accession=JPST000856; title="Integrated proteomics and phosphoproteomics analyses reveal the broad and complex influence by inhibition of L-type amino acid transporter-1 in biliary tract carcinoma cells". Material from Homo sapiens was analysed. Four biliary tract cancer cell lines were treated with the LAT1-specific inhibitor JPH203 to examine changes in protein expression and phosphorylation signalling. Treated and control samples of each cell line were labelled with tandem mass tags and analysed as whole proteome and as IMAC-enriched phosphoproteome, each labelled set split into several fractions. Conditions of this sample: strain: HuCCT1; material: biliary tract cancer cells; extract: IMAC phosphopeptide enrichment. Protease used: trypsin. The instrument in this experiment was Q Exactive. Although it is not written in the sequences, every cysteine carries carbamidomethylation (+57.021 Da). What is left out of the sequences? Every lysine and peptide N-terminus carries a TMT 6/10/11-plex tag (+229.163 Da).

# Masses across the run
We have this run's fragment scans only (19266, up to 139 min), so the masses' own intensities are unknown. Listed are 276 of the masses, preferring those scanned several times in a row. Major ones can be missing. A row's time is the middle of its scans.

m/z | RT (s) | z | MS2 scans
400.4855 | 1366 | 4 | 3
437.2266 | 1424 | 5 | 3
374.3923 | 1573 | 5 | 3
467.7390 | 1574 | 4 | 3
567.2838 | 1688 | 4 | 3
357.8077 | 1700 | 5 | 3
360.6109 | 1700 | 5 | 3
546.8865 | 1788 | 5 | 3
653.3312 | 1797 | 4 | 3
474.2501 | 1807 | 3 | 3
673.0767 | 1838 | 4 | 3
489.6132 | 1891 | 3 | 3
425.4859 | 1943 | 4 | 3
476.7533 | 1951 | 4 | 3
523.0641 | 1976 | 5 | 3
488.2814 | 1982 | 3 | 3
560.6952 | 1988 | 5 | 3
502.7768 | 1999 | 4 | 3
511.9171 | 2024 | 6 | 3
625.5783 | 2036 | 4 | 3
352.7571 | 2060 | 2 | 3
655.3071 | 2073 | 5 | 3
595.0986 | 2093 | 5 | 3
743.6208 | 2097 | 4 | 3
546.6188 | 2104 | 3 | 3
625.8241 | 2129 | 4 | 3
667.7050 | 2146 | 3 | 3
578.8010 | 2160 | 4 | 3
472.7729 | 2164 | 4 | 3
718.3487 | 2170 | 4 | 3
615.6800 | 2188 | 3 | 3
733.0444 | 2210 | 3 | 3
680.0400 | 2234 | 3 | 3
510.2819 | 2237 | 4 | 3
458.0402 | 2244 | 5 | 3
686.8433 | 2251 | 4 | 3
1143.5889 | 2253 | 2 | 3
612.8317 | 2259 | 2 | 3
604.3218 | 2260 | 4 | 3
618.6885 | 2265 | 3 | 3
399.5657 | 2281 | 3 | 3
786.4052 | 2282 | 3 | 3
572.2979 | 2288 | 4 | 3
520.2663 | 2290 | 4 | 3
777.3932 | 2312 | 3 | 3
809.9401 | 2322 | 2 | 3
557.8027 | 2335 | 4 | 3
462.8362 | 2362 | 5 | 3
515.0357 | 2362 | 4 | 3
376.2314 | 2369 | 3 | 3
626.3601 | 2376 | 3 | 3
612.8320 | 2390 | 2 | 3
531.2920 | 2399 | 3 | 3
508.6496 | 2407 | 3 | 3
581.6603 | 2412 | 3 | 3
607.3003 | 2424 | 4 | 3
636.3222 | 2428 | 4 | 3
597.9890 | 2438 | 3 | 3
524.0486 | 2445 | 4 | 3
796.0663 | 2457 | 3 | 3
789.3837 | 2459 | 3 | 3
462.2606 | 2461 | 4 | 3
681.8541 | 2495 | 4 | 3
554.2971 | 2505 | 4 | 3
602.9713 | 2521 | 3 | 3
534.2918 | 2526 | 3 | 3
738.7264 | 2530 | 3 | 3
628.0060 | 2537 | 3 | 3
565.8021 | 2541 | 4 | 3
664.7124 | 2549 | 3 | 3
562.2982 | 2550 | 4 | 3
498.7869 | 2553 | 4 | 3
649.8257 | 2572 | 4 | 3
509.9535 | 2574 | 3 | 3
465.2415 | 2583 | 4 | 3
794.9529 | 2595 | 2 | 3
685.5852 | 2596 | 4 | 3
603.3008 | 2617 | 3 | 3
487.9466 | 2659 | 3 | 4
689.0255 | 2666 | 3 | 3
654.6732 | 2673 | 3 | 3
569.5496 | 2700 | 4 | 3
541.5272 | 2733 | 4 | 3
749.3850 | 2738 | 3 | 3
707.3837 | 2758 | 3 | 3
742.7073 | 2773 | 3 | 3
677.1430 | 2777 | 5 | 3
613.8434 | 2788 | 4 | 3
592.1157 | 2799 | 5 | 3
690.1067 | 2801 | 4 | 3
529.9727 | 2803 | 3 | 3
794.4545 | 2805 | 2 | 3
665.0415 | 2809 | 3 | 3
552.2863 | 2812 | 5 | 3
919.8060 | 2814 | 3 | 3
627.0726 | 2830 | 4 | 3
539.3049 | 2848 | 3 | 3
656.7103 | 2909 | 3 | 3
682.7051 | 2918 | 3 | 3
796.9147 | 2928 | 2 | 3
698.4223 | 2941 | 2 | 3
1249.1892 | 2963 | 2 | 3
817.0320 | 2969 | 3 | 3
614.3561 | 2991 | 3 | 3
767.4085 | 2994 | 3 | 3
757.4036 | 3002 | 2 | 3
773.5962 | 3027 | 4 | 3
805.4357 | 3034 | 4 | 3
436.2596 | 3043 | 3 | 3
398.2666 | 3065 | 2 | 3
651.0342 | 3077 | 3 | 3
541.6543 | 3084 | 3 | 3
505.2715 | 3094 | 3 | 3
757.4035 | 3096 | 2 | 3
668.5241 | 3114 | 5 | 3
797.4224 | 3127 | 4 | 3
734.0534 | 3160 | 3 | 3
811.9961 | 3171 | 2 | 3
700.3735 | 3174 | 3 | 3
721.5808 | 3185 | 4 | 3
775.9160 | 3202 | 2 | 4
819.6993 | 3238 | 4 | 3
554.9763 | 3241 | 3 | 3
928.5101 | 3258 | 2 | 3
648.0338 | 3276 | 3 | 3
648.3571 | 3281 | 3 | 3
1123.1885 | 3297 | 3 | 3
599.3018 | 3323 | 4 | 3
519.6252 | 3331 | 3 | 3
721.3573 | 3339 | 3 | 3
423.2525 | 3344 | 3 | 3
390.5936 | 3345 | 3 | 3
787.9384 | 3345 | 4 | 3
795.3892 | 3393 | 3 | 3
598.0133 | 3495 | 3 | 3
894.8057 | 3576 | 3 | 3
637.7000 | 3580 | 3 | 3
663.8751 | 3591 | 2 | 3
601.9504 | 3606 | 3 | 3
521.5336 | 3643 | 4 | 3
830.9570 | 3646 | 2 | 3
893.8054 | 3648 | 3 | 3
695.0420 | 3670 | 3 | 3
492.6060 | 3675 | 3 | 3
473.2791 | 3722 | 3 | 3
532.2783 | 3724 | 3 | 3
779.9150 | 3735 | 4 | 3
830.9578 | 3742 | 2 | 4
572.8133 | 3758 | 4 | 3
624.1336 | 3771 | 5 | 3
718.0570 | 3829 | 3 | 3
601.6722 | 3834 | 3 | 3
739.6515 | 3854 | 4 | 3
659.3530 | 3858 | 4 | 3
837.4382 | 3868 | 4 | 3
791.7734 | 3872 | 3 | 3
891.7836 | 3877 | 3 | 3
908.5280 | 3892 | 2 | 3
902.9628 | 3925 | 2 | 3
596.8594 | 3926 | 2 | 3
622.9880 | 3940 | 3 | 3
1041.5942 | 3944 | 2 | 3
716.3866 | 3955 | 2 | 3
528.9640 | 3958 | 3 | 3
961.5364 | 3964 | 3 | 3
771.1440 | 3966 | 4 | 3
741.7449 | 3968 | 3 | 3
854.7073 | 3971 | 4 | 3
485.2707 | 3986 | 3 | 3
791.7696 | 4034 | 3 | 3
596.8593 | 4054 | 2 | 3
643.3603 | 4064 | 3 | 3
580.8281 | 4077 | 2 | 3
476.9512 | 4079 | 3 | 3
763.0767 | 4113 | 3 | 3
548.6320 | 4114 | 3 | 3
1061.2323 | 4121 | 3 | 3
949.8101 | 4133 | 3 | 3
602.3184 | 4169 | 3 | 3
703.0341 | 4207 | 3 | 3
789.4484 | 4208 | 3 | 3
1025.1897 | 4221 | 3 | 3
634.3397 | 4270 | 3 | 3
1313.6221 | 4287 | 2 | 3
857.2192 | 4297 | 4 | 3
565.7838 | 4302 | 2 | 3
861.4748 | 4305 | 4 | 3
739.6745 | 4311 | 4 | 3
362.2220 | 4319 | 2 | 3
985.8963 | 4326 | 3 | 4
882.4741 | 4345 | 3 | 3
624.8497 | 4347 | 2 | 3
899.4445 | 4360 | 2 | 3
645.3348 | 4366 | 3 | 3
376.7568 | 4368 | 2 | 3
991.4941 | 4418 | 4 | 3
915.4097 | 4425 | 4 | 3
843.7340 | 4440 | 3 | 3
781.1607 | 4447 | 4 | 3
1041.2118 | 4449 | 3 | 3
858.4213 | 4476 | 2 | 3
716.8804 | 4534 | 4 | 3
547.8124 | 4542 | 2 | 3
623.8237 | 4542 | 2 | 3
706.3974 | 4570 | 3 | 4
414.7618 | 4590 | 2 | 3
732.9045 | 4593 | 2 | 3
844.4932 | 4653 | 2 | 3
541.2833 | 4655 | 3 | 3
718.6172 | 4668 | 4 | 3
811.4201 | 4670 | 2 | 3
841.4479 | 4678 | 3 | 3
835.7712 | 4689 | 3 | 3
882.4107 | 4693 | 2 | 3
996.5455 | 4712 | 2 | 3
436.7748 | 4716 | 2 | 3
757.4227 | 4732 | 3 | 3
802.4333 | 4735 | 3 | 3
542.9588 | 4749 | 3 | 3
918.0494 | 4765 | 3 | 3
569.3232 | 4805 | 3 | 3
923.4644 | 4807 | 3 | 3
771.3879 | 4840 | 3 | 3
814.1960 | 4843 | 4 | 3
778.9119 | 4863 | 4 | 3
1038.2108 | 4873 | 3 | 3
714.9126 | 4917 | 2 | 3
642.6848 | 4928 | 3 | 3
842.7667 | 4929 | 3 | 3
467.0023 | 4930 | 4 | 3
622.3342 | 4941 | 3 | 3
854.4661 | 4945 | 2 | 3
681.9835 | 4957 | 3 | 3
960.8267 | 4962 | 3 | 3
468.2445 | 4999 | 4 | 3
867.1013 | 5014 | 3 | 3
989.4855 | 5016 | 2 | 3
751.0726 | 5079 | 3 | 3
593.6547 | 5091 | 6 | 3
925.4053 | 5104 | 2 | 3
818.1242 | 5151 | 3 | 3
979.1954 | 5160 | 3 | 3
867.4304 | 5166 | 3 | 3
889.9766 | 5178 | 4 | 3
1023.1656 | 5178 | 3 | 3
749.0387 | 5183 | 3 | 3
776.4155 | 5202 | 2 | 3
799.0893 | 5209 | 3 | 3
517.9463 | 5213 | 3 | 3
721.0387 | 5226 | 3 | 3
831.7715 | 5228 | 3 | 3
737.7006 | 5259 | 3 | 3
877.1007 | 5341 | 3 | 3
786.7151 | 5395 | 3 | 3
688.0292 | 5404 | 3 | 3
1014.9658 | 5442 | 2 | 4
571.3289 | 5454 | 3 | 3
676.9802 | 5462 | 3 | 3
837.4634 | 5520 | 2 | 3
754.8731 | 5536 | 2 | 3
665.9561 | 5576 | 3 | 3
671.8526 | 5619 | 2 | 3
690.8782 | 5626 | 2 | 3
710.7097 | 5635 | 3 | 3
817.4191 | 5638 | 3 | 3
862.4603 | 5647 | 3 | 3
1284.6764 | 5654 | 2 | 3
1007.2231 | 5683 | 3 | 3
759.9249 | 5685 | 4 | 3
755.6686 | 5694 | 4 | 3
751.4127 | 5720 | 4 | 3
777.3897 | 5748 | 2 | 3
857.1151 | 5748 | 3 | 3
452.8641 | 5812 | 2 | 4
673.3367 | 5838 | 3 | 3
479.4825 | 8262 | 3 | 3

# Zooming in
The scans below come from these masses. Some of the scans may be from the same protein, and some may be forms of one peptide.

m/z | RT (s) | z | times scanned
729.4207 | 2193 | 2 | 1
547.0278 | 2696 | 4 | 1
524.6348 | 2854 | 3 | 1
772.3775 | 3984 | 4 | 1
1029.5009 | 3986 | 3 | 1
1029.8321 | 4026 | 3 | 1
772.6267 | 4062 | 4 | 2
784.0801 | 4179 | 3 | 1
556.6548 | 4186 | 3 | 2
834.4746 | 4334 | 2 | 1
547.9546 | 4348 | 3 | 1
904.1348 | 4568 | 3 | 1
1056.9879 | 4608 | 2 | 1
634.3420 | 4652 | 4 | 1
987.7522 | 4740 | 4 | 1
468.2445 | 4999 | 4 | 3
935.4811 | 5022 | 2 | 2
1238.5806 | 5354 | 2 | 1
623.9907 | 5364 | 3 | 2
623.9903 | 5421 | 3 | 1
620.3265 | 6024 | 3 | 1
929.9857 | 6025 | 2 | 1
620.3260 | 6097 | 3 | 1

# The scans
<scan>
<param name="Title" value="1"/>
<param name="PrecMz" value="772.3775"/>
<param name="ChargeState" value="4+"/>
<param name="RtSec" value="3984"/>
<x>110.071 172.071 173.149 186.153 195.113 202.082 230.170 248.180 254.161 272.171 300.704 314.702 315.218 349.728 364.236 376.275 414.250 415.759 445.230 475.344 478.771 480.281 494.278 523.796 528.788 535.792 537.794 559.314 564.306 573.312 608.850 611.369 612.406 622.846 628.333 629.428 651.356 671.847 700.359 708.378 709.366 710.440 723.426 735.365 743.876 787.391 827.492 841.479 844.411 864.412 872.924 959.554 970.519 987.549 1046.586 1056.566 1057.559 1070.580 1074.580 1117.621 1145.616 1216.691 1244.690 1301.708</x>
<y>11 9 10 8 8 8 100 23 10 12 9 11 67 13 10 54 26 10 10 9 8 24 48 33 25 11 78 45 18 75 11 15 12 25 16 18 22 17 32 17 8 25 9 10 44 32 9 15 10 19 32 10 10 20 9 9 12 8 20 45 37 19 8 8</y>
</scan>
Proposed peptide: LREVMESAVGNSSGSGQNEES(ph)PRK
Conf.: 0.99
Protein: F-box only protein 28 (FBXO28, Q9NVF7)
Ions assigned:
m/z 172.07: int GN
m/z 202.08: int NS
m/z 230.17: intact tag
m/z 254.16: int PR
m/z 314.70: b(3) 2+
m/z 315.22: y(3) 2+
m/z 349.73: y(4)-H3PO4 2+
m/z 364.24: b(4) 2+
m/z 376.28: y(1)
m/z 414.25: y(5)-H3PO4 2+
m/z 478.77: y(6)-H3PO4 2+
m/z 494.28: b(6) 2+
m/z 528.79: b(7)-H2O 2+
m/z 535.79: y(7)-H3PO4 2+
m/z 537.79: b(7) 2+
m/z 564.31: b(8)-H2O 2+
m/z 573.31: b(8) 2+
m/z 611.37: b(3)-NH3
m/z 612.41: y(3)-NH3
m/z 622.85: b(9) 2+
m/z 628.33: y(9)-H3PO4 2+
m/z 629.43: y(3)
m/z 651.36: b(10) 2+
m/z 671.85: y(10)-H3PO4 2+
m/z 700.36: y(11)-H3PO4 2+
m/z 708.38: b(11) 2+
m/z 710.44: b(4)-NH3
m/z 743.88: y(12)-H3PO4 2+
m/z 787.39: y(13)-H3PO4 2+
m/z 827.49: y(5)-H3PO4
m/z 841.48: b(5)-NH3
m/z 844.41: y(14)-H3PO4 2+
m/z 872.92: y(15)-H3PO4 2+
m/z 959.55: a(6)
m/z 970.52: b(6)-NH3
m/z 987.55: b(6)
m/z 1046.59: a(7)
m/z 1056.57: b(7)-H2O
m/z 1057.56: b(7)-NH3
m/z 1070.58: y(7)-H3PO4
m/z 1074.58: b(7)
m/z 1117.62: a(8)
m/z 1145.62: b(8)
m/z 1216.69: a(9)
m/z 1244.69: b(9)
m/z 1301.71: b(10)

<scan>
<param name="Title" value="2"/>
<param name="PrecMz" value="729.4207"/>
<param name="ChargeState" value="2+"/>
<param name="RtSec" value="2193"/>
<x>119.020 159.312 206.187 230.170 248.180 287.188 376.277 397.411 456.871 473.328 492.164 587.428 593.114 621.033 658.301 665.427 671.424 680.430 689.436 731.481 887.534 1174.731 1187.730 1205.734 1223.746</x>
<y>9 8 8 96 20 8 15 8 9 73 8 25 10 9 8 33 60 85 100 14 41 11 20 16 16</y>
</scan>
Proposed peptide: KSGSS(ph)PK
Conf.: 0.95
Protein: Bcl-2-associated transcription factor 1 (BCLAF1, Q9NYF8)
Ions assigned:
m/z 230.17: intact tag
m/z 376.28: y(1)
m/z 473.33: y(2)
m/z 587.43: b(1)
m/z 680.43: parent-H3PO4 2+
m/z 731.48: b(3)
m/z 887.53: b(5)-H3PO4

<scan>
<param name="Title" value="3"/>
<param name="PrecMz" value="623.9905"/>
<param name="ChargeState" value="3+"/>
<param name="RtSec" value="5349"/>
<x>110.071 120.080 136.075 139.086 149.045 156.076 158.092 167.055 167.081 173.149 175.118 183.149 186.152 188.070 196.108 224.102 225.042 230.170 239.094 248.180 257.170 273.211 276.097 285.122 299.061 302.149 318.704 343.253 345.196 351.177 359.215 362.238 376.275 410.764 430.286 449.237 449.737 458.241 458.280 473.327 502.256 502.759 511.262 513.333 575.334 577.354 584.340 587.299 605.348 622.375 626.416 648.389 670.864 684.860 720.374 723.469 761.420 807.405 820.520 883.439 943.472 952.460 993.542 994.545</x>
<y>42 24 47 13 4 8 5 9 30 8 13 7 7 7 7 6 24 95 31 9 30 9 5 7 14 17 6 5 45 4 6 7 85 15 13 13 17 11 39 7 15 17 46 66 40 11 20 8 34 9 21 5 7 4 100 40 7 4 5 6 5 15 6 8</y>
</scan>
Proposed peptide: DLFDYS(ph)PPLHK
Conf.: 0.99
Protein: Bcl-2-associated transcription factor 1 (BCLAF1, Q9NYF8)
Ions assigned:
m/z 110.07: immonium H
m/z 120.08: immonium F
m/z 136.08: immonium Y
m/z 230.17: intact tag
m/z 257.17: y(2) 2+
m/z 345.20: b(1)
m/z 362.24: y(4) 2+
m/z 376.28: y(1)
m/z 410.76: y(5) 2+
m/z 430.29: a(2)
m/z 458.28: b(2)
m/z 513.33: y(2)
m/z 577.35: a(3)
m/z 605.35: b(3)
m/z 626.42: y(3)
m/z 720.37: b(4)
m/z 723.47: y(4)
m/z 820.52: y(5)
m/z 883.44: b(5)
m/z 952.46: b(6)-H3PO4

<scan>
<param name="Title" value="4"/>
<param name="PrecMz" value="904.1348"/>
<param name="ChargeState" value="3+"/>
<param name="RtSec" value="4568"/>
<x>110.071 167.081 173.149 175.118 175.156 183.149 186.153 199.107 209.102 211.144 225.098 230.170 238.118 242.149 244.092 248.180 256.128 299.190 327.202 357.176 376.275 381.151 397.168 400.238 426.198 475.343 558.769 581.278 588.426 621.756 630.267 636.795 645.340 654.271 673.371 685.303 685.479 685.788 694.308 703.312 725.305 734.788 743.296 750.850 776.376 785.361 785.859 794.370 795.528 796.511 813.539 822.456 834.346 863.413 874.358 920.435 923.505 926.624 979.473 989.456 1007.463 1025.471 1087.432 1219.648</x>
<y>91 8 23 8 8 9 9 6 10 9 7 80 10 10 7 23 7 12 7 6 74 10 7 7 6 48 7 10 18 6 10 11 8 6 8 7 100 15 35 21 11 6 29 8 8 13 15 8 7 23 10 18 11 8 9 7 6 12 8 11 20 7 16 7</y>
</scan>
Proposed peptide: S(ph)TSSAMSGSHQDLSVIQPIVK
Conf.: 0.95
Protein: Rab-3A-interacting protein (RAB3IP, Q96QF0)
Ions assigned:
m/z 110.07: immonium H
m/z 183.15: int PI-CO
m/z 211.14: int PI
m/z 225.10: int SH
m/z 230.17: intact tag
m/z 242.15: int IQ
m/z 244.09: int QD
m/z 357.18: int QDL
m/z 376.28: y(1)
m/z 381.15: int HQD
m/z 397.17: b(1)
m/z 400.24: b(2)-H3PO4
m/z 475.34: y(2)
m/z 588.43: y(3)
m/z 621.76: b(10) 2+
m/z 636.80: b(11)-H3PO4 2+
m/z 645.34: b(5)-H3PO4
m/z 654.27: b(4)-H2O
m/z 685.48: y(4)
m/z 685.79: b(11) 2+
m/z 694.31: b(12)-H3PO4 2+
m/z 725.31: b(5)-H2O
m/z 734.79: b(12)-NH3 2+
m/z 743.30: b(12) 2+
m/z 750.85: b(13)-H3PO4 2+
m/z 776.38: b(6)-H3PO4
m/z 794.37: b(14)-H3PO4 2+
m/z 796.51: y(5)-NH3
m/z 813.54: y(5)
m/z 834.35: b(14)-H2O 2+
m/z 863.41: b(7)-H3PO4
m/z 874.36: b(6)
m/z 920.44: b(8)-H3PO4
m/z 926.62: y(6)
m/z 1007.46: b(9)-H3PO4
m/z 1087.43: b(9)-H2O

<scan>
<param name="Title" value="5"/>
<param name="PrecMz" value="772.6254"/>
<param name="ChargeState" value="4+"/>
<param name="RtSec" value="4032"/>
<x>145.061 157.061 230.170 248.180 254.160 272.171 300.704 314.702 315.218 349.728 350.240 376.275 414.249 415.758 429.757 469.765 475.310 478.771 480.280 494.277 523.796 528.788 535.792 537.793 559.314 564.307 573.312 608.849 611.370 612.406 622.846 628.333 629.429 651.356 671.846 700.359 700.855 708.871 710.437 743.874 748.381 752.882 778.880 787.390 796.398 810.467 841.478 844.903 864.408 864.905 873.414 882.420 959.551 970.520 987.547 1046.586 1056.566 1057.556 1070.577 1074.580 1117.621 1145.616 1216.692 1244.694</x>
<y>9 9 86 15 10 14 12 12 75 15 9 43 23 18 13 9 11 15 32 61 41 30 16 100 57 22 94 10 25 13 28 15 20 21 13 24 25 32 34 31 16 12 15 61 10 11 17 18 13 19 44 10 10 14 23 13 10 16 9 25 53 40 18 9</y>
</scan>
Proposed peptide: LREVMESAVGNSSGSGQNEES(ph)PRK isolated at M+1
Conf.: 0.98
Protein: F-box only protein 28 (FBXO28, Q9NVF7)
Ions assigned:
m/z 145.06: int SG
m/z 230.17: intact tag
m/z 254.16: int PR
m/z 314.70: b(3) 2+
m/z 315.22: y(3) 2+
m/z 349.73: y(4)-H3PO4 2+
m/z 376.28: y(1)
m/z 414.25: y(5)-H3PO4 2+
m/z 429.76: b(5) 2+
m/z 478.77: y(6)-H3PO4 2+
m/z 494.28: b(6) 2+
m/z 528.79: b(7)-H2O 2+
m/z 535.79: y(7)-H3PO4 2+
m/z 537.79: b(7) 2+
m/z 564.31: b(8)-H2O 2+
m/z 573.31: b(8) 2+
m/z 611.37: b(3)-NH3
m/z 612.41: y(3)-NH3
m/z 622.85: b(9) 2+
m/z 628.33: y(9)-H3PO4 2+
m/z 629.43: y(3)
m/z 651.36: b(10) 2+
m/z 671.85: y(10)-H3PO4 2+
m/z 700.36: y(11)-H3PO4 2+
m/z 700.86: y(11)-H3PO4 2+ iso1
m/z 710.44: b(4)-NH3
m/z 743.87: y(12)-H3PO4 2+
m/z 787.39: y(13)-H3PO4 2+
m/z 841.48: b(5)-NH3
m/z 959.55: a(6)
m/z 970.52: b(6)-NH3
m/z 987.55: b(6)
m/z 1046.59: a(7)
m/z 1056.57: b(7)-H2O
m/z 1057.56: b(7)-NH3
m/z 1070.58: y(7)-H3PO4
m/z 1074.58: b(7)
m/z 1117.62: a(8)
m/z 1145.62: b(8)
m/z 1216.69: a(9)
m/z 1244.69: b(9)

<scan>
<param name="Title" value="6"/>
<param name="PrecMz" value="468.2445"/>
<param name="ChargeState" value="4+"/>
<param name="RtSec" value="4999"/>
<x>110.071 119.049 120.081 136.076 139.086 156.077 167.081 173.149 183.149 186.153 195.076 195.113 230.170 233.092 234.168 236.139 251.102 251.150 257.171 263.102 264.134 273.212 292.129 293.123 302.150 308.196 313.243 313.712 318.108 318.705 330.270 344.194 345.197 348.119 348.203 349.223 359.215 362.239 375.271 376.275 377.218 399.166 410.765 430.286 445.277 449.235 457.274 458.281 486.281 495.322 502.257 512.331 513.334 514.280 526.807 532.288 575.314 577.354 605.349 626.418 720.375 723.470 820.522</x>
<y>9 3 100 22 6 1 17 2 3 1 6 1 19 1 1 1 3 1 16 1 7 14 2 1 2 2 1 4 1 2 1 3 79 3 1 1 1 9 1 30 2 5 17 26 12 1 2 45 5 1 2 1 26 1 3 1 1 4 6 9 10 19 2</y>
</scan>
Same neutral mass as scan 3, at another charge, but 6 min earlier. The peaks in common include scan 3's y(1), y(2), y(2) 2+, y(3), y(4), y(4) 2+, y(5) and y(5) 2+.
Proposed peptide: DLFDYS(ph)PPLHK
Conf.: 0.99
Protein: Bcl-2-associated transcription factor 1 (BCLAF1, Q9NYF8)
Ions assigned:
m/z 110.07: immonium H
m/z 120.08: immonium F
m/z 136.08: immonium Y
m/z 195.11: int PP
m/z 230.17: intact tag
m/z 251.15: int LH
m/z 257.17: y(2) 2+
m/z 263.10: int FD
m/z 308.20: int PPL
m/z 313.71: y(3) 2+
m/z 345.20: b(1)
m/z 348.20: int PLH
m/z 362.24: y(4) 2+
m/z 376.28: y(1)
m/z 410.77: y(5) 2+
m/z 430.29: a(2)
m/z 445.28: y(6)-H3PO4 2+
m/z 458.28: b(2)
m/z 495.32: y(2)-H2O
m/z 513.33: y(2)
m/z 526.81: y(7)-H3PO4 2+
m/z 577.35: a(3)
m/z 605.35: b(3)
m/z 626.42: y(3)
m/z 720.38: b(4)
m/z 723.47: y(4)
m/z 820.52: y(5)

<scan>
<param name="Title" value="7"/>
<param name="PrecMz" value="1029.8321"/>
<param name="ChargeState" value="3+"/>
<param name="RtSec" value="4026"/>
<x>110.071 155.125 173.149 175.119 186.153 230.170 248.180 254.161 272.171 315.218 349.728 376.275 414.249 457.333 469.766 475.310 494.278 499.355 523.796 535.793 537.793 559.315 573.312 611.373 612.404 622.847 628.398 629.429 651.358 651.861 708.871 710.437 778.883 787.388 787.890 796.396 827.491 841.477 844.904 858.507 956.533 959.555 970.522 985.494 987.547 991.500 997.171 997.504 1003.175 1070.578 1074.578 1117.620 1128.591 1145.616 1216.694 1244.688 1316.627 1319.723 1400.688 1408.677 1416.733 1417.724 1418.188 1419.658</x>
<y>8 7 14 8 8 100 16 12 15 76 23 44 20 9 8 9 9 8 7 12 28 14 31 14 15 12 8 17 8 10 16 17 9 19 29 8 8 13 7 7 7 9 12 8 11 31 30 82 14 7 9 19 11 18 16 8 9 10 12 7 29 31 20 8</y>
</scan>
Proposed peptide: LREVMESAVGNSSGSGQNEES(ph)PRK isolated at M+1
Conf.: 0.98
Protein: F-box only protein 28 (FBXO28, Q9NVF7)
Ions assigned:
m/z 230.17: intact tag
m/z 254.16: int PR
m/z 315.22: y(3) 2+
m/z 349.73: y(4)-H3PO4 2+
m/z 376.28: y(1)
m/z 414.25: y(5)-H3PO4 2+
m/z 494.28: b(6) 2+
m/z 499.36: b(2)
m/z 535.79: y(7)-H3PO4 2+
m/z 537.79: b(7) 2+
m/z 573.31: b(8) 2+
m/z 611.37: b(3)-NH3
m/z 612.40: y(3)-NH3
m/z 622.85: b(9) 2+
m/z 628.40: b(3)
m/z 629.43: y(3)
m/z 651.36: b(10) 2+
m/z 651.86: b(10) 2+ iso1
m/z 710.44: b(4)-NH3
m/z 787.39: y(13)-H3PO4 2+
m/z 787.89: y(13)-H3PO4 2+ iso1
m/z 827.49: y(5)-H3PO4
m/z 841.48: b(5)-NH3
m/z 858.51: b(5)
m/z 956.53: y(6)-H3PO4
m/z 959.56: a(6)
m/z 970.52: b(6)-NH3
m/z 987.55: b(6)
m/z 1070.58: y(7)-H3PO4
m/z 1074.58: b(7)
m/z 1117.62: a(8)
m/z 1128.59: b(8)-NH3
m/z 1145.62: b(8)
m/z 1216.69: a(9)
m/z 1244.69: b(9)

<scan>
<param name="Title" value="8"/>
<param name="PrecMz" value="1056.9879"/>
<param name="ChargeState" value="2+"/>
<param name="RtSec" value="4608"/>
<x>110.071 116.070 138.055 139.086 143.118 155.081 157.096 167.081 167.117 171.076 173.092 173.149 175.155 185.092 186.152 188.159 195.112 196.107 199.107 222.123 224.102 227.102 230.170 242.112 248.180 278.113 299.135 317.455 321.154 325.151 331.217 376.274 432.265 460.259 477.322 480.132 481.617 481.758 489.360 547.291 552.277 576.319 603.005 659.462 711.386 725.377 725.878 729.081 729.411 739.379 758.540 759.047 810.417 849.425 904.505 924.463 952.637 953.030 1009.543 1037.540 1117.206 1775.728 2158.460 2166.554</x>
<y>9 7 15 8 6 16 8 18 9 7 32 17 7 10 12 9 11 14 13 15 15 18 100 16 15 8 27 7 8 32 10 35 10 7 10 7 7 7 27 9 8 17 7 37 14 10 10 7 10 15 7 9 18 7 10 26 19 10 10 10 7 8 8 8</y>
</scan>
Proposed peptide: TTSGYAGGLSSAYGGLTS(ph)PG
Conf.: 0.60
Could also be: TTSGYAGGLS(ph)SAYGGLTSPG (0.15); TTSGYAGGLSS(ph)AYGGLTSPG (0.10); anything else (0.15)
The fragments leave the site open.
Protein: Keratin, type II cytoskeletal 8 (KRT8, P05787) (or a close relative)
Ions assigned, assuming the first:
m/z 155.08: y(2)-H2O
m/z 173.09: y(2)
m/z 230.17: intact tag
m/z 242.11: y(3)-H3PO4
m/z 331.22: b(1)
m/z 432.27: b(2)
m/z 576.32: b(4)
m/z 711.39: a(5)
m/z 739.38: b(5)
m/z 810.42: b(6)
m/z 849.43: b(7)-H2O
m/z 924.46: b(8)
m/z 1009.54: a(9)
m/z 1037.54: b(9)

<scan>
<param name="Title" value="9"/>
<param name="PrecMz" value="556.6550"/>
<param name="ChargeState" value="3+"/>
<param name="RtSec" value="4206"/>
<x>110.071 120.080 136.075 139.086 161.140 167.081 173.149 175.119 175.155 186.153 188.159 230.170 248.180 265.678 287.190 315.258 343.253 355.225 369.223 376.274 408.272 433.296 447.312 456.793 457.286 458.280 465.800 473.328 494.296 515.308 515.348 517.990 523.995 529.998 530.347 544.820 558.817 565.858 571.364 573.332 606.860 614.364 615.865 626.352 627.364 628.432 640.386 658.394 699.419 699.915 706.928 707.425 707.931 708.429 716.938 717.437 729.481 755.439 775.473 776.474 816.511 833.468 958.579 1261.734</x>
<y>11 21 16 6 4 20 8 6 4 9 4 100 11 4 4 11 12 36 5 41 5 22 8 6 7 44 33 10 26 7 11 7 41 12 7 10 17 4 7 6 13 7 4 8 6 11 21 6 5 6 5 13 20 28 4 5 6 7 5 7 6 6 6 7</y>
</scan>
Proposed peptide: IDIS(ph)PSTLRK
Conf.: 0.85
Could also be: IDISPS(ph)TLRK (0.10)
The fragments leave the site open.
Protein: Bcl-2-associated transcription factor 1 (BCLAF1, Q9NYF8)
Ions assigned, assuming the first:
m/z 230.17: intact tag
m/z 315.26: a(1)
m/z 343.25: b(1)
m/z 376.27: y(1)
m/z 408.27: y(5)-H2O 2+
m/z 456.79: y(6)-H2O 2+
m/z 457.29: y(6)-NH3 2+
m/z 458.28: b(2)
m/z 465.80: y(6) 2+
m/z 515.35: y(2)-NH3
m/z 524.00: parent-H3PO4 3+
m/z 571.36: b(3)
m/z 614.36: y(9)-H3PO4 2+
m/z 628.43: y(3)-NH3
m/z 640.39: b(4)-H3PO4
m/z 729.48: y(4)-NH3
m/z 816.51: y(5)-NH3

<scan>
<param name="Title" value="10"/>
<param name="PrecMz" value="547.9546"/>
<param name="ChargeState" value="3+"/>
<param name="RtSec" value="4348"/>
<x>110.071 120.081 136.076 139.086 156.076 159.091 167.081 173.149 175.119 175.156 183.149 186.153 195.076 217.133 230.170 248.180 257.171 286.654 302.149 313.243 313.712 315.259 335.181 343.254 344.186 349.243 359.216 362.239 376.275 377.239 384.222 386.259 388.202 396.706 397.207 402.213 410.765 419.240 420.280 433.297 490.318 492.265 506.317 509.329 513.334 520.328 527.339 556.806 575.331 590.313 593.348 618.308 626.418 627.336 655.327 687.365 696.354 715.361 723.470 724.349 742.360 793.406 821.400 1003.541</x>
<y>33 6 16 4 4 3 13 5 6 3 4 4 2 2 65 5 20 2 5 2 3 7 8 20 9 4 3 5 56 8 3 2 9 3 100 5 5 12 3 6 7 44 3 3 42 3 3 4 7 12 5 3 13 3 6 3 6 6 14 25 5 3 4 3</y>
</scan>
Against scan 6, the neutral mass is about 228.11 Da lighter. The peaks in common include that scan's y(1), y(2), y(2) 2+, y(3), y(3) 2+, y(4), y(4) 2+ and y(5) 2+. Shifted by that mass: that scan's b(3) to 377.24 (b(1) here), b(4) to 492.27 (b(2) here).
Proposed peptide: FDYS(ph)PPLHK
Conf.: 0.99
Protein: Bcl-2-associated transcription factor 1 (BCLAF1, Q9NYF8)
Ions assigned:
m/z 110.07: immonium H
m/z 120.08: immonium F
m/z 136.08: immonium Y
m/z 230.17: intact tag
m/z 257.17: y(2) 2+
m/z 313.71: y(3) 2+
m/z 349.24: a(1)
m/z 362.24: y(4) 2+
m/z 376.28: y(1)
m/z 377.24: b(1)
m/z 410.77: y(5) 2+
m/z 492.27: b(2)
m/z 513.33: y(2)
m/z 626.42: y(3)
m/z 627.34: a(3)
m/z 655.33: b(3)
m/z 723.47: y(4)
m/z 724.35: b(4)-H3PO4
m/z 821.40: b(5)-H3PO4

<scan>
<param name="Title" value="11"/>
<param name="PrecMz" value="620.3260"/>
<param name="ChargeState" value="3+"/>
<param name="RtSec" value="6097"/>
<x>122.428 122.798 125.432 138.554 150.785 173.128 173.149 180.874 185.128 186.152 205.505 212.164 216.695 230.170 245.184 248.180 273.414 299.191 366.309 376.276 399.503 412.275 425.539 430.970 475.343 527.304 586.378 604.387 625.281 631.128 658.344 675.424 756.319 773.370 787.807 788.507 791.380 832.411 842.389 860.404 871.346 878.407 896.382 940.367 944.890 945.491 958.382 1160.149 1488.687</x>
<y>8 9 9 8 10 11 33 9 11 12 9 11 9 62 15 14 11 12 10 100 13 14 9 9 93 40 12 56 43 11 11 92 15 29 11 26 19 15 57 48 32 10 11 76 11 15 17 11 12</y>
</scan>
Proposed peptide: S(ph)LDMDSIIAEVK
Conf.: 0.99
Protein: Keratin, type II cytoskeletal 8 (KRT8, P05787) (or a close relative)
Ions assigned:
m/z 185.13: int IA
m/z 230.17: intact tag
m/z 376.28: y(1)
m/z 412.28: b(2)-H3PO4
m/z 475.34: y(2)
m/z 527.30: b(3)-H3PO4
m/z 586.38: y(3)-H2O
m/z 604.39: y(3)
m/z 625.28: b(3)
m/z 658.34: b(4)-H3PO4
m/z 675.42: y(4)
m/z 756.32: b(4)
m/z 773.37: b(5)-H3PO4
m/z 788.51: y(5)
m/z 860.40: b(6)-H3PO4
m/z 871.35: b(5)
m/z 940.37: b(6)-H2O
m/z 958.38: b(6)

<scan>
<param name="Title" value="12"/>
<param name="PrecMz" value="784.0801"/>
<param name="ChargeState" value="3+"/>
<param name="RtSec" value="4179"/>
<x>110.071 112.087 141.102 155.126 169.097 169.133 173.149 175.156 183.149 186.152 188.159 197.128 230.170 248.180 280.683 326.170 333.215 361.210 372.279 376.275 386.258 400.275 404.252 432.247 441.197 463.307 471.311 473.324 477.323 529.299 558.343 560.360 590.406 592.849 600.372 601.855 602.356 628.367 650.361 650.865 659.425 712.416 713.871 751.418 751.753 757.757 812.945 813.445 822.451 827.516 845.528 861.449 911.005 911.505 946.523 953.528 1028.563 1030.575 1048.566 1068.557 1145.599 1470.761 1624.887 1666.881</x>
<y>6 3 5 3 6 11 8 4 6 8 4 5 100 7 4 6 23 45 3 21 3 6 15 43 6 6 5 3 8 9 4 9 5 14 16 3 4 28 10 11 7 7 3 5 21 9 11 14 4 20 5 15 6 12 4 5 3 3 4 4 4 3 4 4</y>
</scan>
Proposed peptide: MAPVPLDDS(ph)NRPASLTK
Conf.: 0.55
Could also be: MAPVPLDDSNRPAS(ph)LTK (0.40)
The fragments leave the site open.
Protein: Bcl-2-associated transcription factor 1 (BCLAF1, Q9NYF8)
Ions assigned, assuming the first:
m/z 112.09: immonium R-NH3
m/z 141.10: int AP-CO
m/z 169.10: int AP
m/z 169.13: int PV-CO
m/z 197.13: int PV
m/z 230.17: intact tag
m/z 326.17: int PLD
m/z 333.22: a(1)
m/z 361.21: b(1)
m/z 376.28: y(1)
m/z 404.25: a(2)
m/z 432.25: b(2)
m/z 441.20: int PLDD
m/z 477.32: y(2)
m/z 529.30: b(3)
m/z 558.34: y(8) 2+
m/z 590.41: y(3)
m/z 592.85: y(9)-H3PO4 2+
m/z 600.37: a(4)
m/z 628.37: b(4)
m/z 650.36: y(10)-H3PO4 2+
m/z 650.87: y(10)-H3PO4 2+ iso1
m/z 659.43: y(4)-H2O
m/z 751.42: parent-H3PO4 3+
m/z 812.95: y(13)-H3PO4 2+
m/z 813.45: y(13)-H3PO4 2+ iso1
m/z 827.52: y(6)-H2O
m/z 845.53: y(6)
m/z 911.01: y(15)-H3PO4 2+
m/z 911.51: y(15)-H3PO4 2+ iso1
m/z 946.52: y(16)-H3PO4 2+
m/z 953.53: b(7)
m/z 1068.56: b(8)
m/z 1624.89: y(13)-H3PO4

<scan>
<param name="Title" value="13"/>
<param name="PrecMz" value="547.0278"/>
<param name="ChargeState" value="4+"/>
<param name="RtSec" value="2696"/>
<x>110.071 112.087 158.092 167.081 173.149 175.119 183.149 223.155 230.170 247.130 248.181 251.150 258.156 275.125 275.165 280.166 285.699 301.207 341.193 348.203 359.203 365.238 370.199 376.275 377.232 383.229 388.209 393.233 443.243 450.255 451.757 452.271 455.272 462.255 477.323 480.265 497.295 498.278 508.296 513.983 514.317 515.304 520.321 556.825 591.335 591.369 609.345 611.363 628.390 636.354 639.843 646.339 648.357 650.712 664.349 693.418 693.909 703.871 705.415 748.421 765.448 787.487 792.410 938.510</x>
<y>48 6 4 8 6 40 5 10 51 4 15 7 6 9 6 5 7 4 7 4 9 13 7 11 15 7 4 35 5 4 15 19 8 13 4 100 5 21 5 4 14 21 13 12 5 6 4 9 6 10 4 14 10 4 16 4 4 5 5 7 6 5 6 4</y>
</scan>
Proposed peptide: YSPSQNS(ph)PIHHIPSRR
Conf.: 0.99
Protein: Bcl-2-associated transcription factor 1 (BCLAF1, Q9NYF8)
Ions assigned:
m/z 110.07: immonium H
m/z 112.09: immonium R-NH3
m/z 158.09: y(1)-NH3
m/z 175.12: y(1)
m/z 223.16: int IH-CO
m/z 230.17: intact tag
m/z 247.13: int HH-CO
m/z 251.15: int IH
m/z 258.16: y(4) 2+
m/z 275.13: int HH
m/z 341.19: int PSR
m/z 348.20: int PIH
m/z 365.24: a(1)
m/z 383.23: y(6) 2+
m/z 388.21: int IHH
m/z 393.23: b(1)
m/z 443.24: y(7)-NH3 2+
m/z 451.76: y(7) 2+
m/z 452.27: a(2)
m/z 462.26: b(2)-H2O
m/z 480.27: b(2)
m/z 497.30: y(4)-H2O
m/z 498.28: y(4)-NH3
m/z 508.30: y(8) 2+
m/z 515.30: y(4)
m/z 556.83: y(9) 2+
m/z 591.34: y(10)-H3PO4 2+
m/z 611.36: y(5)-NH3
m/z 628.39: y(5)
m/z 636.35: a(4)
m/z 646.34: b(4)-H2O
m/z 648.36: y(11)-H3PO4 2+
m/z 664.35: b(4)
m/z 748.42: y(6)-NH3
m/z 765.45: y(6)
m/z 792.41: b(5)

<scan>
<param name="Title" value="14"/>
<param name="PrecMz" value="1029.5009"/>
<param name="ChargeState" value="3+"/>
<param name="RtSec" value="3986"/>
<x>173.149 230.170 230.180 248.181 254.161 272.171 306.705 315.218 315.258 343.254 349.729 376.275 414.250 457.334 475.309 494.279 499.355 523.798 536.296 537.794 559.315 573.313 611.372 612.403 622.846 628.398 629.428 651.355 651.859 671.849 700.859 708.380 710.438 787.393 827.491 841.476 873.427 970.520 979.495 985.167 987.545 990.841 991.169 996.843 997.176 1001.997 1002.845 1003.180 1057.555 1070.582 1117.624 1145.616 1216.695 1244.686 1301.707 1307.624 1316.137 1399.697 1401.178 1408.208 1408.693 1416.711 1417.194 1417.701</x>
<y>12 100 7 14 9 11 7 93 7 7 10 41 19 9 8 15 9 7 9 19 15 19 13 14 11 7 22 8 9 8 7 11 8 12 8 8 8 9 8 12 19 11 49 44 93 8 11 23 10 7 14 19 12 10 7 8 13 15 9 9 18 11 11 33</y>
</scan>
The same neutral mass as scan 1, in a different charge state and at about the same time. The peaks in common include scan 1's b(9), b(9) 2+, b(10), b(10) 2+, b(11) 2+, y(1), y(3) and y(3) 2+.
Proposed peptide: LREVMESAVGNSSGSGQNEES(ph)PRK
Conf.: 0.99
Protein: F-box only protein 28 (FBXO28, Q9NVF7)
Ions assigned:
m/z 230.17: intact tag
m/z 254.16: int PR
m/z 306.71: y(3)-NH3 2+
m/z 315.22: y(3) 2+
m/z 315.26: a(1)
m/z 343.25: b(1)
m/z 349.73: y(4)-H3PO4 2+
m/z 376.28: y(1)
m/z 414.25: y(5)-H3PO4 2+
m/z 494.28: b(6) 2+
m/z 499.36: b(2)
m/z 537.79: b(7) 2+
m/z 573.31: b(8) 2+
m/z 611.37: b(3)-NH3
m/z 612.40: y(3)-NH3
m/z 622.85: b(9) 2+
m/z 628.40: b(3)
m/z 629.43: y(3)
m/z 651.36: b(10) 2+
m/z 651.86: b(10) 2+ iso1
m/z 671.85: y(10)-H3PO4 2+
m/z 708.38: b(11) 2+
m/z 710.44: b(4)-NH3
m/z 787.39: y(13)-H3PO4 2+
m/z 827.49: y(5)-H3PO4
m/z 841.48: b(5)-NH3
m/z 970.52: b(6)-NH3
m/z 987.55: b(6)
m/z 996.84: parent-H3PO4 3+
m/z 997.18: parent-H3PO4 3+ iso1
m/z 1057.56: b(7)-NH3
m/z 1070.58: y(7)-H3PO4
m/z 1117.62: a(8)
m/z 1145.62: b(8)
m/z 1216.70: a(9)
m/z 1244.69: b(9)
m/z 1301.71: b(10)

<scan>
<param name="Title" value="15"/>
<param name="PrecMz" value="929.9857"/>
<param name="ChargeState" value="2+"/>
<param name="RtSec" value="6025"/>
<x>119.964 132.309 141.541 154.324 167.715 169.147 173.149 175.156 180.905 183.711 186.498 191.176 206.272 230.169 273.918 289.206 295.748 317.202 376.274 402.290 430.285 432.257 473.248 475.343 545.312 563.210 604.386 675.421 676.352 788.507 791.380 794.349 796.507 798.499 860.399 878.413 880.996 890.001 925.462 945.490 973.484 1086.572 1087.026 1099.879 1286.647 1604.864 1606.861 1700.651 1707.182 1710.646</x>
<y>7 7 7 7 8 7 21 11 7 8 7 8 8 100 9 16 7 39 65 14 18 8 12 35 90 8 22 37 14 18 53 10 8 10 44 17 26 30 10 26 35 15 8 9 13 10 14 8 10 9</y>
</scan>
The same neutral mass as scan 11, in a different charge state. A modification may sit on another residue here, which would move the fragments between the two sites. Recurring here: scan 11's y(1), y(2), y(3), y(4) and y(5).
Proposed peptide: SLDMDS(ph)IIAEVK
Conf.: 0.99
Protein: Keratin, type II cytoskeletal 8 (KRT8, P05787) (or a close relative)
Ions assigned:
m/z 230.17: intact tag
m/z 289.21: a(1)
m/z 317.20: b(1)
m/z 376.27: y(1)
m/z 402.29: a(2)
m/z 430.29: b(2)
m/z 475.34: y(2)
m/z 545.31: b(3)
m/z 604.39: y(3)
m/z 675.42: y(4)
m/z 676.35: b(4)
m/z 788.51: y(5)
m/z 791.38: b(5)
m/z 860.40: b(6)-H3PO4
m/z 881.00: parent-H3PO4 2+
m/z 973.48: b(7)-H3PO4
m/z 1086.57: b(8)-H3PO4
m/z 1286.65: b(10)-H3PO4

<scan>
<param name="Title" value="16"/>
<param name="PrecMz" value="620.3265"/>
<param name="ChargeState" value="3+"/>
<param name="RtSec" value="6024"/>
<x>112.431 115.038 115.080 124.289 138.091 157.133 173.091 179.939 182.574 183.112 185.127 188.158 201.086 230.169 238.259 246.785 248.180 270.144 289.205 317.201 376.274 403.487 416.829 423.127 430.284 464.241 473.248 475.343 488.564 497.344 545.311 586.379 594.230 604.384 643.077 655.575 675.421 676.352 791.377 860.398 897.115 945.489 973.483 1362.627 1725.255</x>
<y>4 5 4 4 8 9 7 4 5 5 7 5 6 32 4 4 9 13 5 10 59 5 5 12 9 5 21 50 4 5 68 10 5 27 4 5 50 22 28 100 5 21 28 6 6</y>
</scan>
The same neutral mass as scan 15, in a different charge state and at about the same time. Shared peaks include that scan's b(2), b(3), b(4), b(5), y(1), y(2), y(3) and y(4).
Proposed peptide: SLDMDS(ph)IIAEVK
Conf.: 0.99
Protein: Keratin, type II cytoskeletal 8 (KRT8, P05787) (or a close relative)
Ions assigned:
m/z 157.13: int IA-CO
m/z 173.09: int AE-CO
m/z 185.13: int IA
m/z 201.09: int AE
m/z 230.17: intact tag
m/z 289.21: a(1)
m/z 317.20: b(1)
m/z 376.27: y(1)
m/z 430.28: b(2)
m/z 475.34: y(2)
m/z 545.31: b(3)
m/z 586.38: y(3)-H2O
m/z 604.38: y(3)
m/z 675.42: y(4)
m/z 676.35: b(4)
m/z 791.38: b(5)
m/z 860.40: b(6)-H3PO4
m/z 973.48: b(7)-H3PO4

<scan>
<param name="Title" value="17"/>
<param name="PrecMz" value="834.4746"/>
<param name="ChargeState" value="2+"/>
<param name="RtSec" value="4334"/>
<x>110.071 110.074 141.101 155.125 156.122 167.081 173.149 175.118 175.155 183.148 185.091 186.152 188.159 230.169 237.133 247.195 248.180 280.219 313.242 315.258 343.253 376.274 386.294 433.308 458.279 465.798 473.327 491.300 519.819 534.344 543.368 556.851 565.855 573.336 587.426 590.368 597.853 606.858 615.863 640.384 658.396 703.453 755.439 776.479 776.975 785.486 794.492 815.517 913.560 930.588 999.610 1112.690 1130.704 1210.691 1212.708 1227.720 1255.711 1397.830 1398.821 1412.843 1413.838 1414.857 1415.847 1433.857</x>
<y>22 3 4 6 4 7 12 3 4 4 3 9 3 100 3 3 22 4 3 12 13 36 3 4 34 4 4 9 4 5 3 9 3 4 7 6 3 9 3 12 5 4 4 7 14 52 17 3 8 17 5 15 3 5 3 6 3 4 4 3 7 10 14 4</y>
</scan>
The same neutral mass as scan 9, at another charge, but 2 min later. The peaks in common include that scan's b(1), b(2), y(1) and y(6) 2+.
Proposed peptide: IDIS(ph)PSTLRK
Conf.: 0.99
Protein: Bcl-2-associated transcription factor 1 (BCLAF1, Q9NYF8)
Ions assigned:
m/z 230.17: intact tag
m/z 315.26: a(1)
m/z 343.25: b(1)
m/z 376.27: y(1)
m/z 458.28: b(2)
m/z 465.80: y(6) 2+
m/z 543.37: a(3)
m/z 556.85: y(8)-H3PO4 2+
m/z 597.85: b(9)-H3PO4 2+
m/z 640.38: b(4)-H3PO4
m/z 785.49: parent-H3PO4 2+
m/z 913.56: y(6)-NH3
m/z 930.59: y(6)
m/z 999.61: y(7)-H3PO4
m/z 1112.69: y(8)-H3PO4
m/z 1227.72: y(9)-H3PO4

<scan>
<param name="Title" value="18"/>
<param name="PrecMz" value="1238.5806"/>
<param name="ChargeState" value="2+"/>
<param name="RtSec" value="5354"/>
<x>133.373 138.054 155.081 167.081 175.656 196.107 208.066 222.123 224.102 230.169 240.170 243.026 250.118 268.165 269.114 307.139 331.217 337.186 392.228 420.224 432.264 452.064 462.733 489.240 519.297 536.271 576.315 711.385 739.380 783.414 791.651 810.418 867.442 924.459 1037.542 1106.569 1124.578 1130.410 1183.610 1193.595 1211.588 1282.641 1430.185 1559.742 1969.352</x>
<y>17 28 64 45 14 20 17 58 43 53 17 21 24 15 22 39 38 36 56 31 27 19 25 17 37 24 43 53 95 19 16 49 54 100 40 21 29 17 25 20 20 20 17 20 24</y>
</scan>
Proposed peptide: TTSGYAGGLSSAYGGLTS(ph)PGLSY
Conf.: 0.80
Could also be: TTSGYAGGLSSAYGGLT(ph)SPGLSY (0.15)
The fragments leave the site open.
Protein: Keratin, type II cytoskeletal 8 (KRT8, P05787) (or a close relative)
Ions assigned, assuming the first:
m/z 155.08: int PG
m/z 230.17: intact tag
m/z 268.17: int PGL
m/z 269.11: y(2)
m/z 331.22: b(1)
m/z 432.26: b(2)
m/z 519.30: b(3)
m/z 536.27: y(5)
m/z 576.32: b(4)
m/z 711.39: a(5)
m/z 739.38: b(5)
m/z 810.42: b(6)
m/z 867.44: b(7)
m/z 924.46: b(8)
m/z 1037.54: b(9)
m/z 1106.57: b(10)-H2O
m/z 1124.58: b(10)
m/z 1193.60: b(11)-H2O
m/z 1282.64: b(12)
m/z 1559.74: b(15)

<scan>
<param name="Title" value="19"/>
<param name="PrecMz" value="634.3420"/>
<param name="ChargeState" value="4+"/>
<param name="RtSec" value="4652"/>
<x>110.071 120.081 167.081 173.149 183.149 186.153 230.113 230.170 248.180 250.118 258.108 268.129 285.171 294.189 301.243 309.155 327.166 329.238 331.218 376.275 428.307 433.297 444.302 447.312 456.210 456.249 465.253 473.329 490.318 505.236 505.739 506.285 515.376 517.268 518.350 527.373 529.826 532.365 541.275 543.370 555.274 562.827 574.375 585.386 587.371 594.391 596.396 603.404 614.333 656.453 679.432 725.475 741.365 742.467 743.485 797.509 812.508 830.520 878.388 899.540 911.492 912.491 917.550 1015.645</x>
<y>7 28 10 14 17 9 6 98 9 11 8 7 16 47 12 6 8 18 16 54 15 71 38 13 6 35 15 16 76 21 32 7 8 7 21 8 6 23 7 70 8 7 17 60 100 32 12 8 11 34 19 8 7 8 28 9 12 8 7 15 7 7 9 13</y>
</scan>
Proposed peptide: TLVLSSSPTS(ph)PTQEPLPGGK
Conf.: 0.65
Could also be: TLVLSSSPT(ph)SPTQEPLPGGK (0.15); TLVLSSSPTSPT(ph)QEPLPGGK (0.10); TLVLSSS(ph)PTSPTQEPLPGGK (0.10)
The fragments leave the site open.
Protein: Rab-3A-interacting protein (RAB3IP, Q96QF0)
Ions assigned, assuming the first:
m/z 230.11: int TQ
m/z 230.17: intact tag
m/z 258.11: int QE
m/z 294.19: y(4) 2+
m/z 309.16: int PTQ-H2O
m/z 327.17: int PTQ
m/z 331.22: b(1)
m/z 376.28: y(1)
m/z 433.30: y(2)
m/z 444.30: b(2)
m/z 456.21: int PTQE
m/z 490.32: y(3)
m/z 515.38: a(3)
m/z 543.37: b(3)
m/z 587.37: y(4)
m/z 656.45: b(4)
m/z 725.48: b(5)-H2O
m/z 743.49: b(5)
m/z 797.51: y(6)
m/z 812.51: b(6)-H2O
m/z 830.52: b(6)
m/z 899.54: b(7)-H2O
m/z 917.55: b(7)

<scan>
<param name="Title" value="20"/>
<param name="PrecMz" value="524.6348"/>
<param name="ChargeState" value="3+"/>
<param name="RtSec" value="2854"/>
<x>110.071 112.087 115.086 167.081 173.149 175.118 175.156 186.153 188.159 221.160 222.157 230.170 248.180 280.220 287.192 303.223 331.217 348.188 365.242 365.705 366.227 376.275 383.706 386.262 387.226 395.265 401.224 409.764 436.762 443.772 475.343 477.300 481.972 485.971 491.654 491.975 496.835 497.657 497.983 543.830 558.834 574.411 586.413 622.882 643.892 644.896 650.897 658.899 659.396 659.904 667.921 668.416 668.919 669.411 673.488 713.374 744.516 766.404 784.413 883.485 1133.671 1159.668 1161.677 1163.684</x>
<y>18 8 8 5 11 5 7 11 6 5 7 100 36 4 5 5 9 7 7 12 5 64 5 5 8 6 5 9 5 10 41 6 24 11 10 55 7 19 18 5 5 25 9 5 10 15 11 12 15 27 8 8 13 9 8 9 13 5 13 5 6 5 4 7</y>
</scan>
Proposed peptide: TS(ph)SSRAVVVK
Conf.: 0.55
Could also be: TSS(ph)SRAVVVK (0.25); TSSS(ph)RAVVVK (0.20)
The fragments leave the site open.
Protein: Keratin, type II cytoskeletal 8 (KRT8, P05787) (or a close relative)
Ions assigned, assuming the first:
m/z 112.09: immonium R-NH3
m/z 230.17: intact tag
m/z 303.22: a(1)
m/z 331.22: b(1)
m/z 365.71: b(5)-H3PO4 2+
m/z 376.28: y(1)
m/z 401.22: b(6)-H3PO4 2+
m/z 475.34: y(2)
m/z 491.98: parent-H3PO4 3+
m/z 574.41: y(3)
m/z 744.52: y(5)

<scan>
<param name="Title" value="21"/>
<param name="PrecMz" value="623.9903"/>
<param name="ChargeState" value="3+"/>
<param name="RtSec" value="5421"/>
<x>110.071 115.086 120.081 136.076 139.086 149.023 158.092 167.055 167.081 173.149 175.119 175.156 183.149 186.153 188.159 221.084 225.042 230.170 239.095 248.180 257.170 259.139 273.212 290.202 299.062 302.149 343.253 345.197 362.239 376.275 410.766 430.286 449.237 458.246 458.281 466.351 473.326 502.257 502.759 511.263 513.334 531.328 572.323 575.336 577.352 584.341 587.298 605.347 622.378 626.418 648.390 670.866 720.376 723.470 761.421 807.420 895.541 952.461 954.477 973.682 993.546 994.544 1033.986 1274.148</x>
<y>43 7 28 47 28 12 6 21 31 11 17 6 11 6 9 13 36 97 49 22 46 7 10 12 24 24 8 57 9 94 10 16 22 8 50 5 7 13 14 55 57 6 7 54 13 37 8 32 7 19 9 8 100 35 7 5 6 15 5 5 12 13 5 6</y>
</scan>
The same neutral mass as scan 6, at another charge, but 7 min later. Recurring here: that scan's b(4), y(1), y(2), y(2) 2+, y(3), y(4), y(4) 2+ and y(5) 2+.
Proposed peptide: DLFDYS(ph)PPLHK
Conf.: 0.99
Protein: Bcl-2-associated transcription factor 1 (BCLAF1, Q9NYF8)
Ions assigned:
m/z 110.07: immonium H
m/z 120.08: immonium F
m/z 136.08: immonium Y
m/z 230.17: intact tag
m/z 257.17: y(2) 2+
m/z 345.20: b(1)
m/z 362.24: y(4) 2+
m/z 376.28: y(1)
m/z 410.77: y(5) 2+
m/z 430.29: a(2)
m/z 458.28: b(2)
m/z 513.33: y(2)
m/z 577.35: a(3)
m/z 605.35: b(3)
m/z 626.42: y(3)
m/z 720.38: b(4)
m/z 723.47: y(4)
m/z 952.46: b(6)-H3PO4

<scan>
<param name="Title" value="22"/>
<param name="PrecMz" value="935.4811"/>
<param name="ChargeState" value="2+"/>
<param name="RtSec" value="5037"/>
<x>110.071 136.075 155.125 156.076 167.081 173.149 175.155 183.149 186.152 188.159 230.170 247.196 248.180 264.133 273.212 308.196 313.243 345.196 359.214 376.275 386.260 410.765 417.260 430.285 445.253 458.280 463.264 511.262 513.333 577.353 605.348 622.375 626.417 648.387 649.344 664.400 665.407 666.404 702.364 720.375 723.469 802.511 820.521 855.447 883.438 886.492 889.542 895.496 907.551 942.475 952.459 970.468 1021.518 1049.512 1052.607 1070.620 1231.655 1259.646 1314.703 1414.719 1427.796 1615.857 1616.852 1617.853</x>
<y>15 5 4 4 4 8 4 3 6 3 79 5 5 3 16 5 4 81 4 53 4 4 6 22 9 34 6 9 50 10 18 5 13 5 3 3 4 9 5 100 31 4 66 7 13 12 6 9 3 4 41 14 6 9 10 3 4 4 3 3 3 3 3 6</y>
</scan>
Same neutral mass as scan 6, in a different charge state. Shared peaks include that scan's b(3), b(4), y(1), y(2), y(3), y(4), y(5) and y(5) 2+.
Proposed peptide: DLFDYS(ph)PPLHK
Conf.: 0.99
Protein: Bcl-2-associated transcription factor 1 (BCLAF1, Q9NYF8)
Ions assigned:
m/z 110.07: immonium H
m/z 136.08: immonium Y
m/z 230.17: intact tag
m/z 308.20: int PPL
m/z 345.20: b(1)
m/z 376.28: y(1)
m/z 410.77: y(5) 2+
m/z 430.29: a(2)
m/z 445.25: int PPLH
m/z 458.28: b(2)
m/z 513.33: y(2)
m/z 577.35: a(3)
m/z 605.35: b(3)
m/z 626.42: y(3)
m/z 702.36: b(4)-H2O
m/z 720.38: b(4)
m/z 723.47: y(4)
m/z 820.52: y(5)
m/z 855.45: a(5)
m/z 883.44: b(5)
m/z 886.49: parent-H3PO4 2+
m/z 889.54: y(6)-H3PO4
m/z 952.46: b(6)-H3PO4
m/z 1049.51: b(7)-H3PO4
m/z 1052.61: y(7)-H3PO4
m/z 1259.65: b(9)-H3PO4
m/z 1314.70: y(9)-H3PO4
m/z 1427.80: y(10)-H3PO4

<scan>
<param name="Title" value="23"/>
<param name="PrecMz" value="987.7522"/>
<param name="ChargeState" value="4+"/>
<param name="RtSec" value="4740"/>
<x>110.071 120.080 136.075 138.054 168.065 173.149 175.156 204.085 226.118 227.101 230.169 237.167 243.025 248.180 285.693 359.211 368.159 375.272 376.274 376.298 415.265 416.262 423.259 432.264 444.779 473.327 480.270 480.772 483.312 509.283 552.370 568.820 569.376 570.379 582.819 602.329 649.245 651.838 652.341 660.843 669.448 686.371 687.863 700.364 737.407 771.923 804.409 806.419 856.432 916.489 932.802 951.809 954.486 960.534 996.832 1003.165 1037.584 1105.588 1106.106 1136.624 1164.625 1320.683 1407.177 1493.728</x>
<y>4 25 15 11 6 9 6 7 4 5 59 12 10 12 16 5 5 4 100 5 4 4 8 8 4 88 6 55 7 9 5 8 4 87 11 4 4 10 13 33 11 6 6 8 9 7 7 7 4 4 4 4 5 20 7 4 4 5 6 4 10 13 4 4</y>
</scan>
Proposed peptide: EKEN(deam)GFS(ph)SPPQIKDEPEDDGYFVPPK isolated at M+1
Conf.: 0.90
Protein: DNA topoisomerase 1 (TOP1, P11387)
Ions assigned:
m/z 120.08: immonium F
m/z 136.08: immonium Y
m/z 226.12: int PQ
m/z 227.10: int EP
m/z 230.17: intact tag
m/z 237.17: y(2) 2+
m/z 285.69: y(3) 2+
m/z 359.21: b(1)
m/z 368.16: int GYF
m/z 376.27: y(1)
m/z 423.26: b(3) 2+
m/z 473.33: y(2)
m/z 480.77: b(4) 2+
m/z 509.28: b(5) 2+
m/z 552.37: y(3)-H2O
m/z 570.38: y(3)
m/z 582.82: b(6) 2+
m/z 602.33: int KEN(deam)
m/z 660.84: b(8)-H3PO4 2+
m/z 669.45: y(4)
m/z 960.53: b(4)
m/z 1136.62: a(6)
m/z 1164.63: b(6)
m/z 1320.68: b(8)-H3PO4

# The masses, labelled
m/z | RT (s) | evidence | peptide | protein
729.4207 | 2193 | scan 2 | KSGSS(ph)PK | BCLAF1
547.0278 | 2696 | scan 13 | YSPSQNS(ph)PIHHIPSRR | BCLAF1
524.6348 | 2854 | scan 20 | TS(ph)SSRAVVVK (site uncertain) | KRT8 (or a close relative)
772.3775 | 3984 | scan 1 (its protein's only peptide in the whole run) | LREVMESAVGNSSGSGQNEES(ph)PRK | FBXO28 (rests on one peptide)
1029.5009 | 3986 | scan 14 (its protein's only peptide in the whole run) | LREVMESAVGNSSGSGQNEES(ph)PRK | FBXO28 (rests on one peptide)
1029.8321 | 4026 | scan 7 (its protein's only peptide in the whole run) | LREVMESAVGNSSGSGQNEES(ph)PRK isolated at M+1 | FBXO28 (rests on one peptide)
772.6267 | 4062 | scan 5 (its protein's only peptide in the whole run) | LREVMESAVGNSSGSGQNEES(ph)PRK isolated at M+1 | FBXO28 (rests on one peptide)
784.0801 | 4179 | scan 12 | MAPVPLDDS(ph)NRPASLTK (site uncertain) | BCLAF1
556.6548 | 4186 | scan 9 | IDIS(ph)PSTLRK (site uncertain) | BCLAF1
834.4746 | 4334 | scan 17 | IDIS(ph)PSTLRK | BCLAF1
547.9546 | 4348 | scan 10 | FDYS(ph)PPLHK | BCLAF1
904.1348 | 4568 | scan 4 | S(ph)TSSAMSGSHQDLSVIQPIVK | RAB3IP
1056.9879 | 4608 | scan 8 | TTSGYAGGLSSAYGGLTS(ph)PG (site uncertain) | KRT8 (or a close relative)
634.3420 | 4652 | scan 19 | TLVLSSSPTS(ph)PTQEPLPGGK (site uncertain) | RAB3IP
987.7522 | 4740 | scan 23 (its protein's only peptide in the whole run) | EKEN(deam)GFS(ph)SPPQIKDEPEDDGYFVPPK isolated at M+1 | TOP1 (rests on one peptide)
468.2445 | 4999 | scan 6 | DLFDYS(ph)PPLHK | BCLAF1
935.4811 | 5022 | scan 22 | DLFDYS(ph)PPLHK | BCLAF1
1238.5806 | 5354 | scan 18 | TTSGYAGGLSSAYGGLTS(ph)PGLSY (site uncertain) | KRT8 (or a close relative)
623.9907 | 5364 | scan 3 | DLFDYS(ph)PPLHK | BCLAF1
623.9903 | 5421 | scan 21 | DLFDYS(ph)PPLHK | BCLAF1
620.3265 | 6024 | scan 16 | SLDMDS(ph)IIAEVK | KRT8 (or a close relative)
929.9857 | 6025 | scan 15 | SLDMDS(ph)IIAEVK | KRT8 (or a close relative)
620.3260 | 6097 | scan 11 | S(ph)LDMDSIIAEVK | KRT8 (or a close relative)

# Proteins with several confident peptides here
- Scans 2, 3, 6, 9, 10, 12, 13, 17, 21 and 22: 6 peptides of Bcl-2-associated transcription factor 1 (BCLAF1, Q9NYF8). These scans cover residues 284-299, 507-517, 551-567, 655-664 and 880-886 of its 920 residues.
- Scans 4 and 19: 2 peptides of Rab-3A-interacting protein (RAB3IP, Q96QF0). These scans cover residues 257-276 and 288-308 of its 476 residues.
- Scans 8, 11, 15, 16, 18 and 20: 4 peptides of Keratin, type II cytoskeletal 8 (KRT8, P05787). These scans cover residues 253-264, 415-437 and 455-464 of its 483 residues.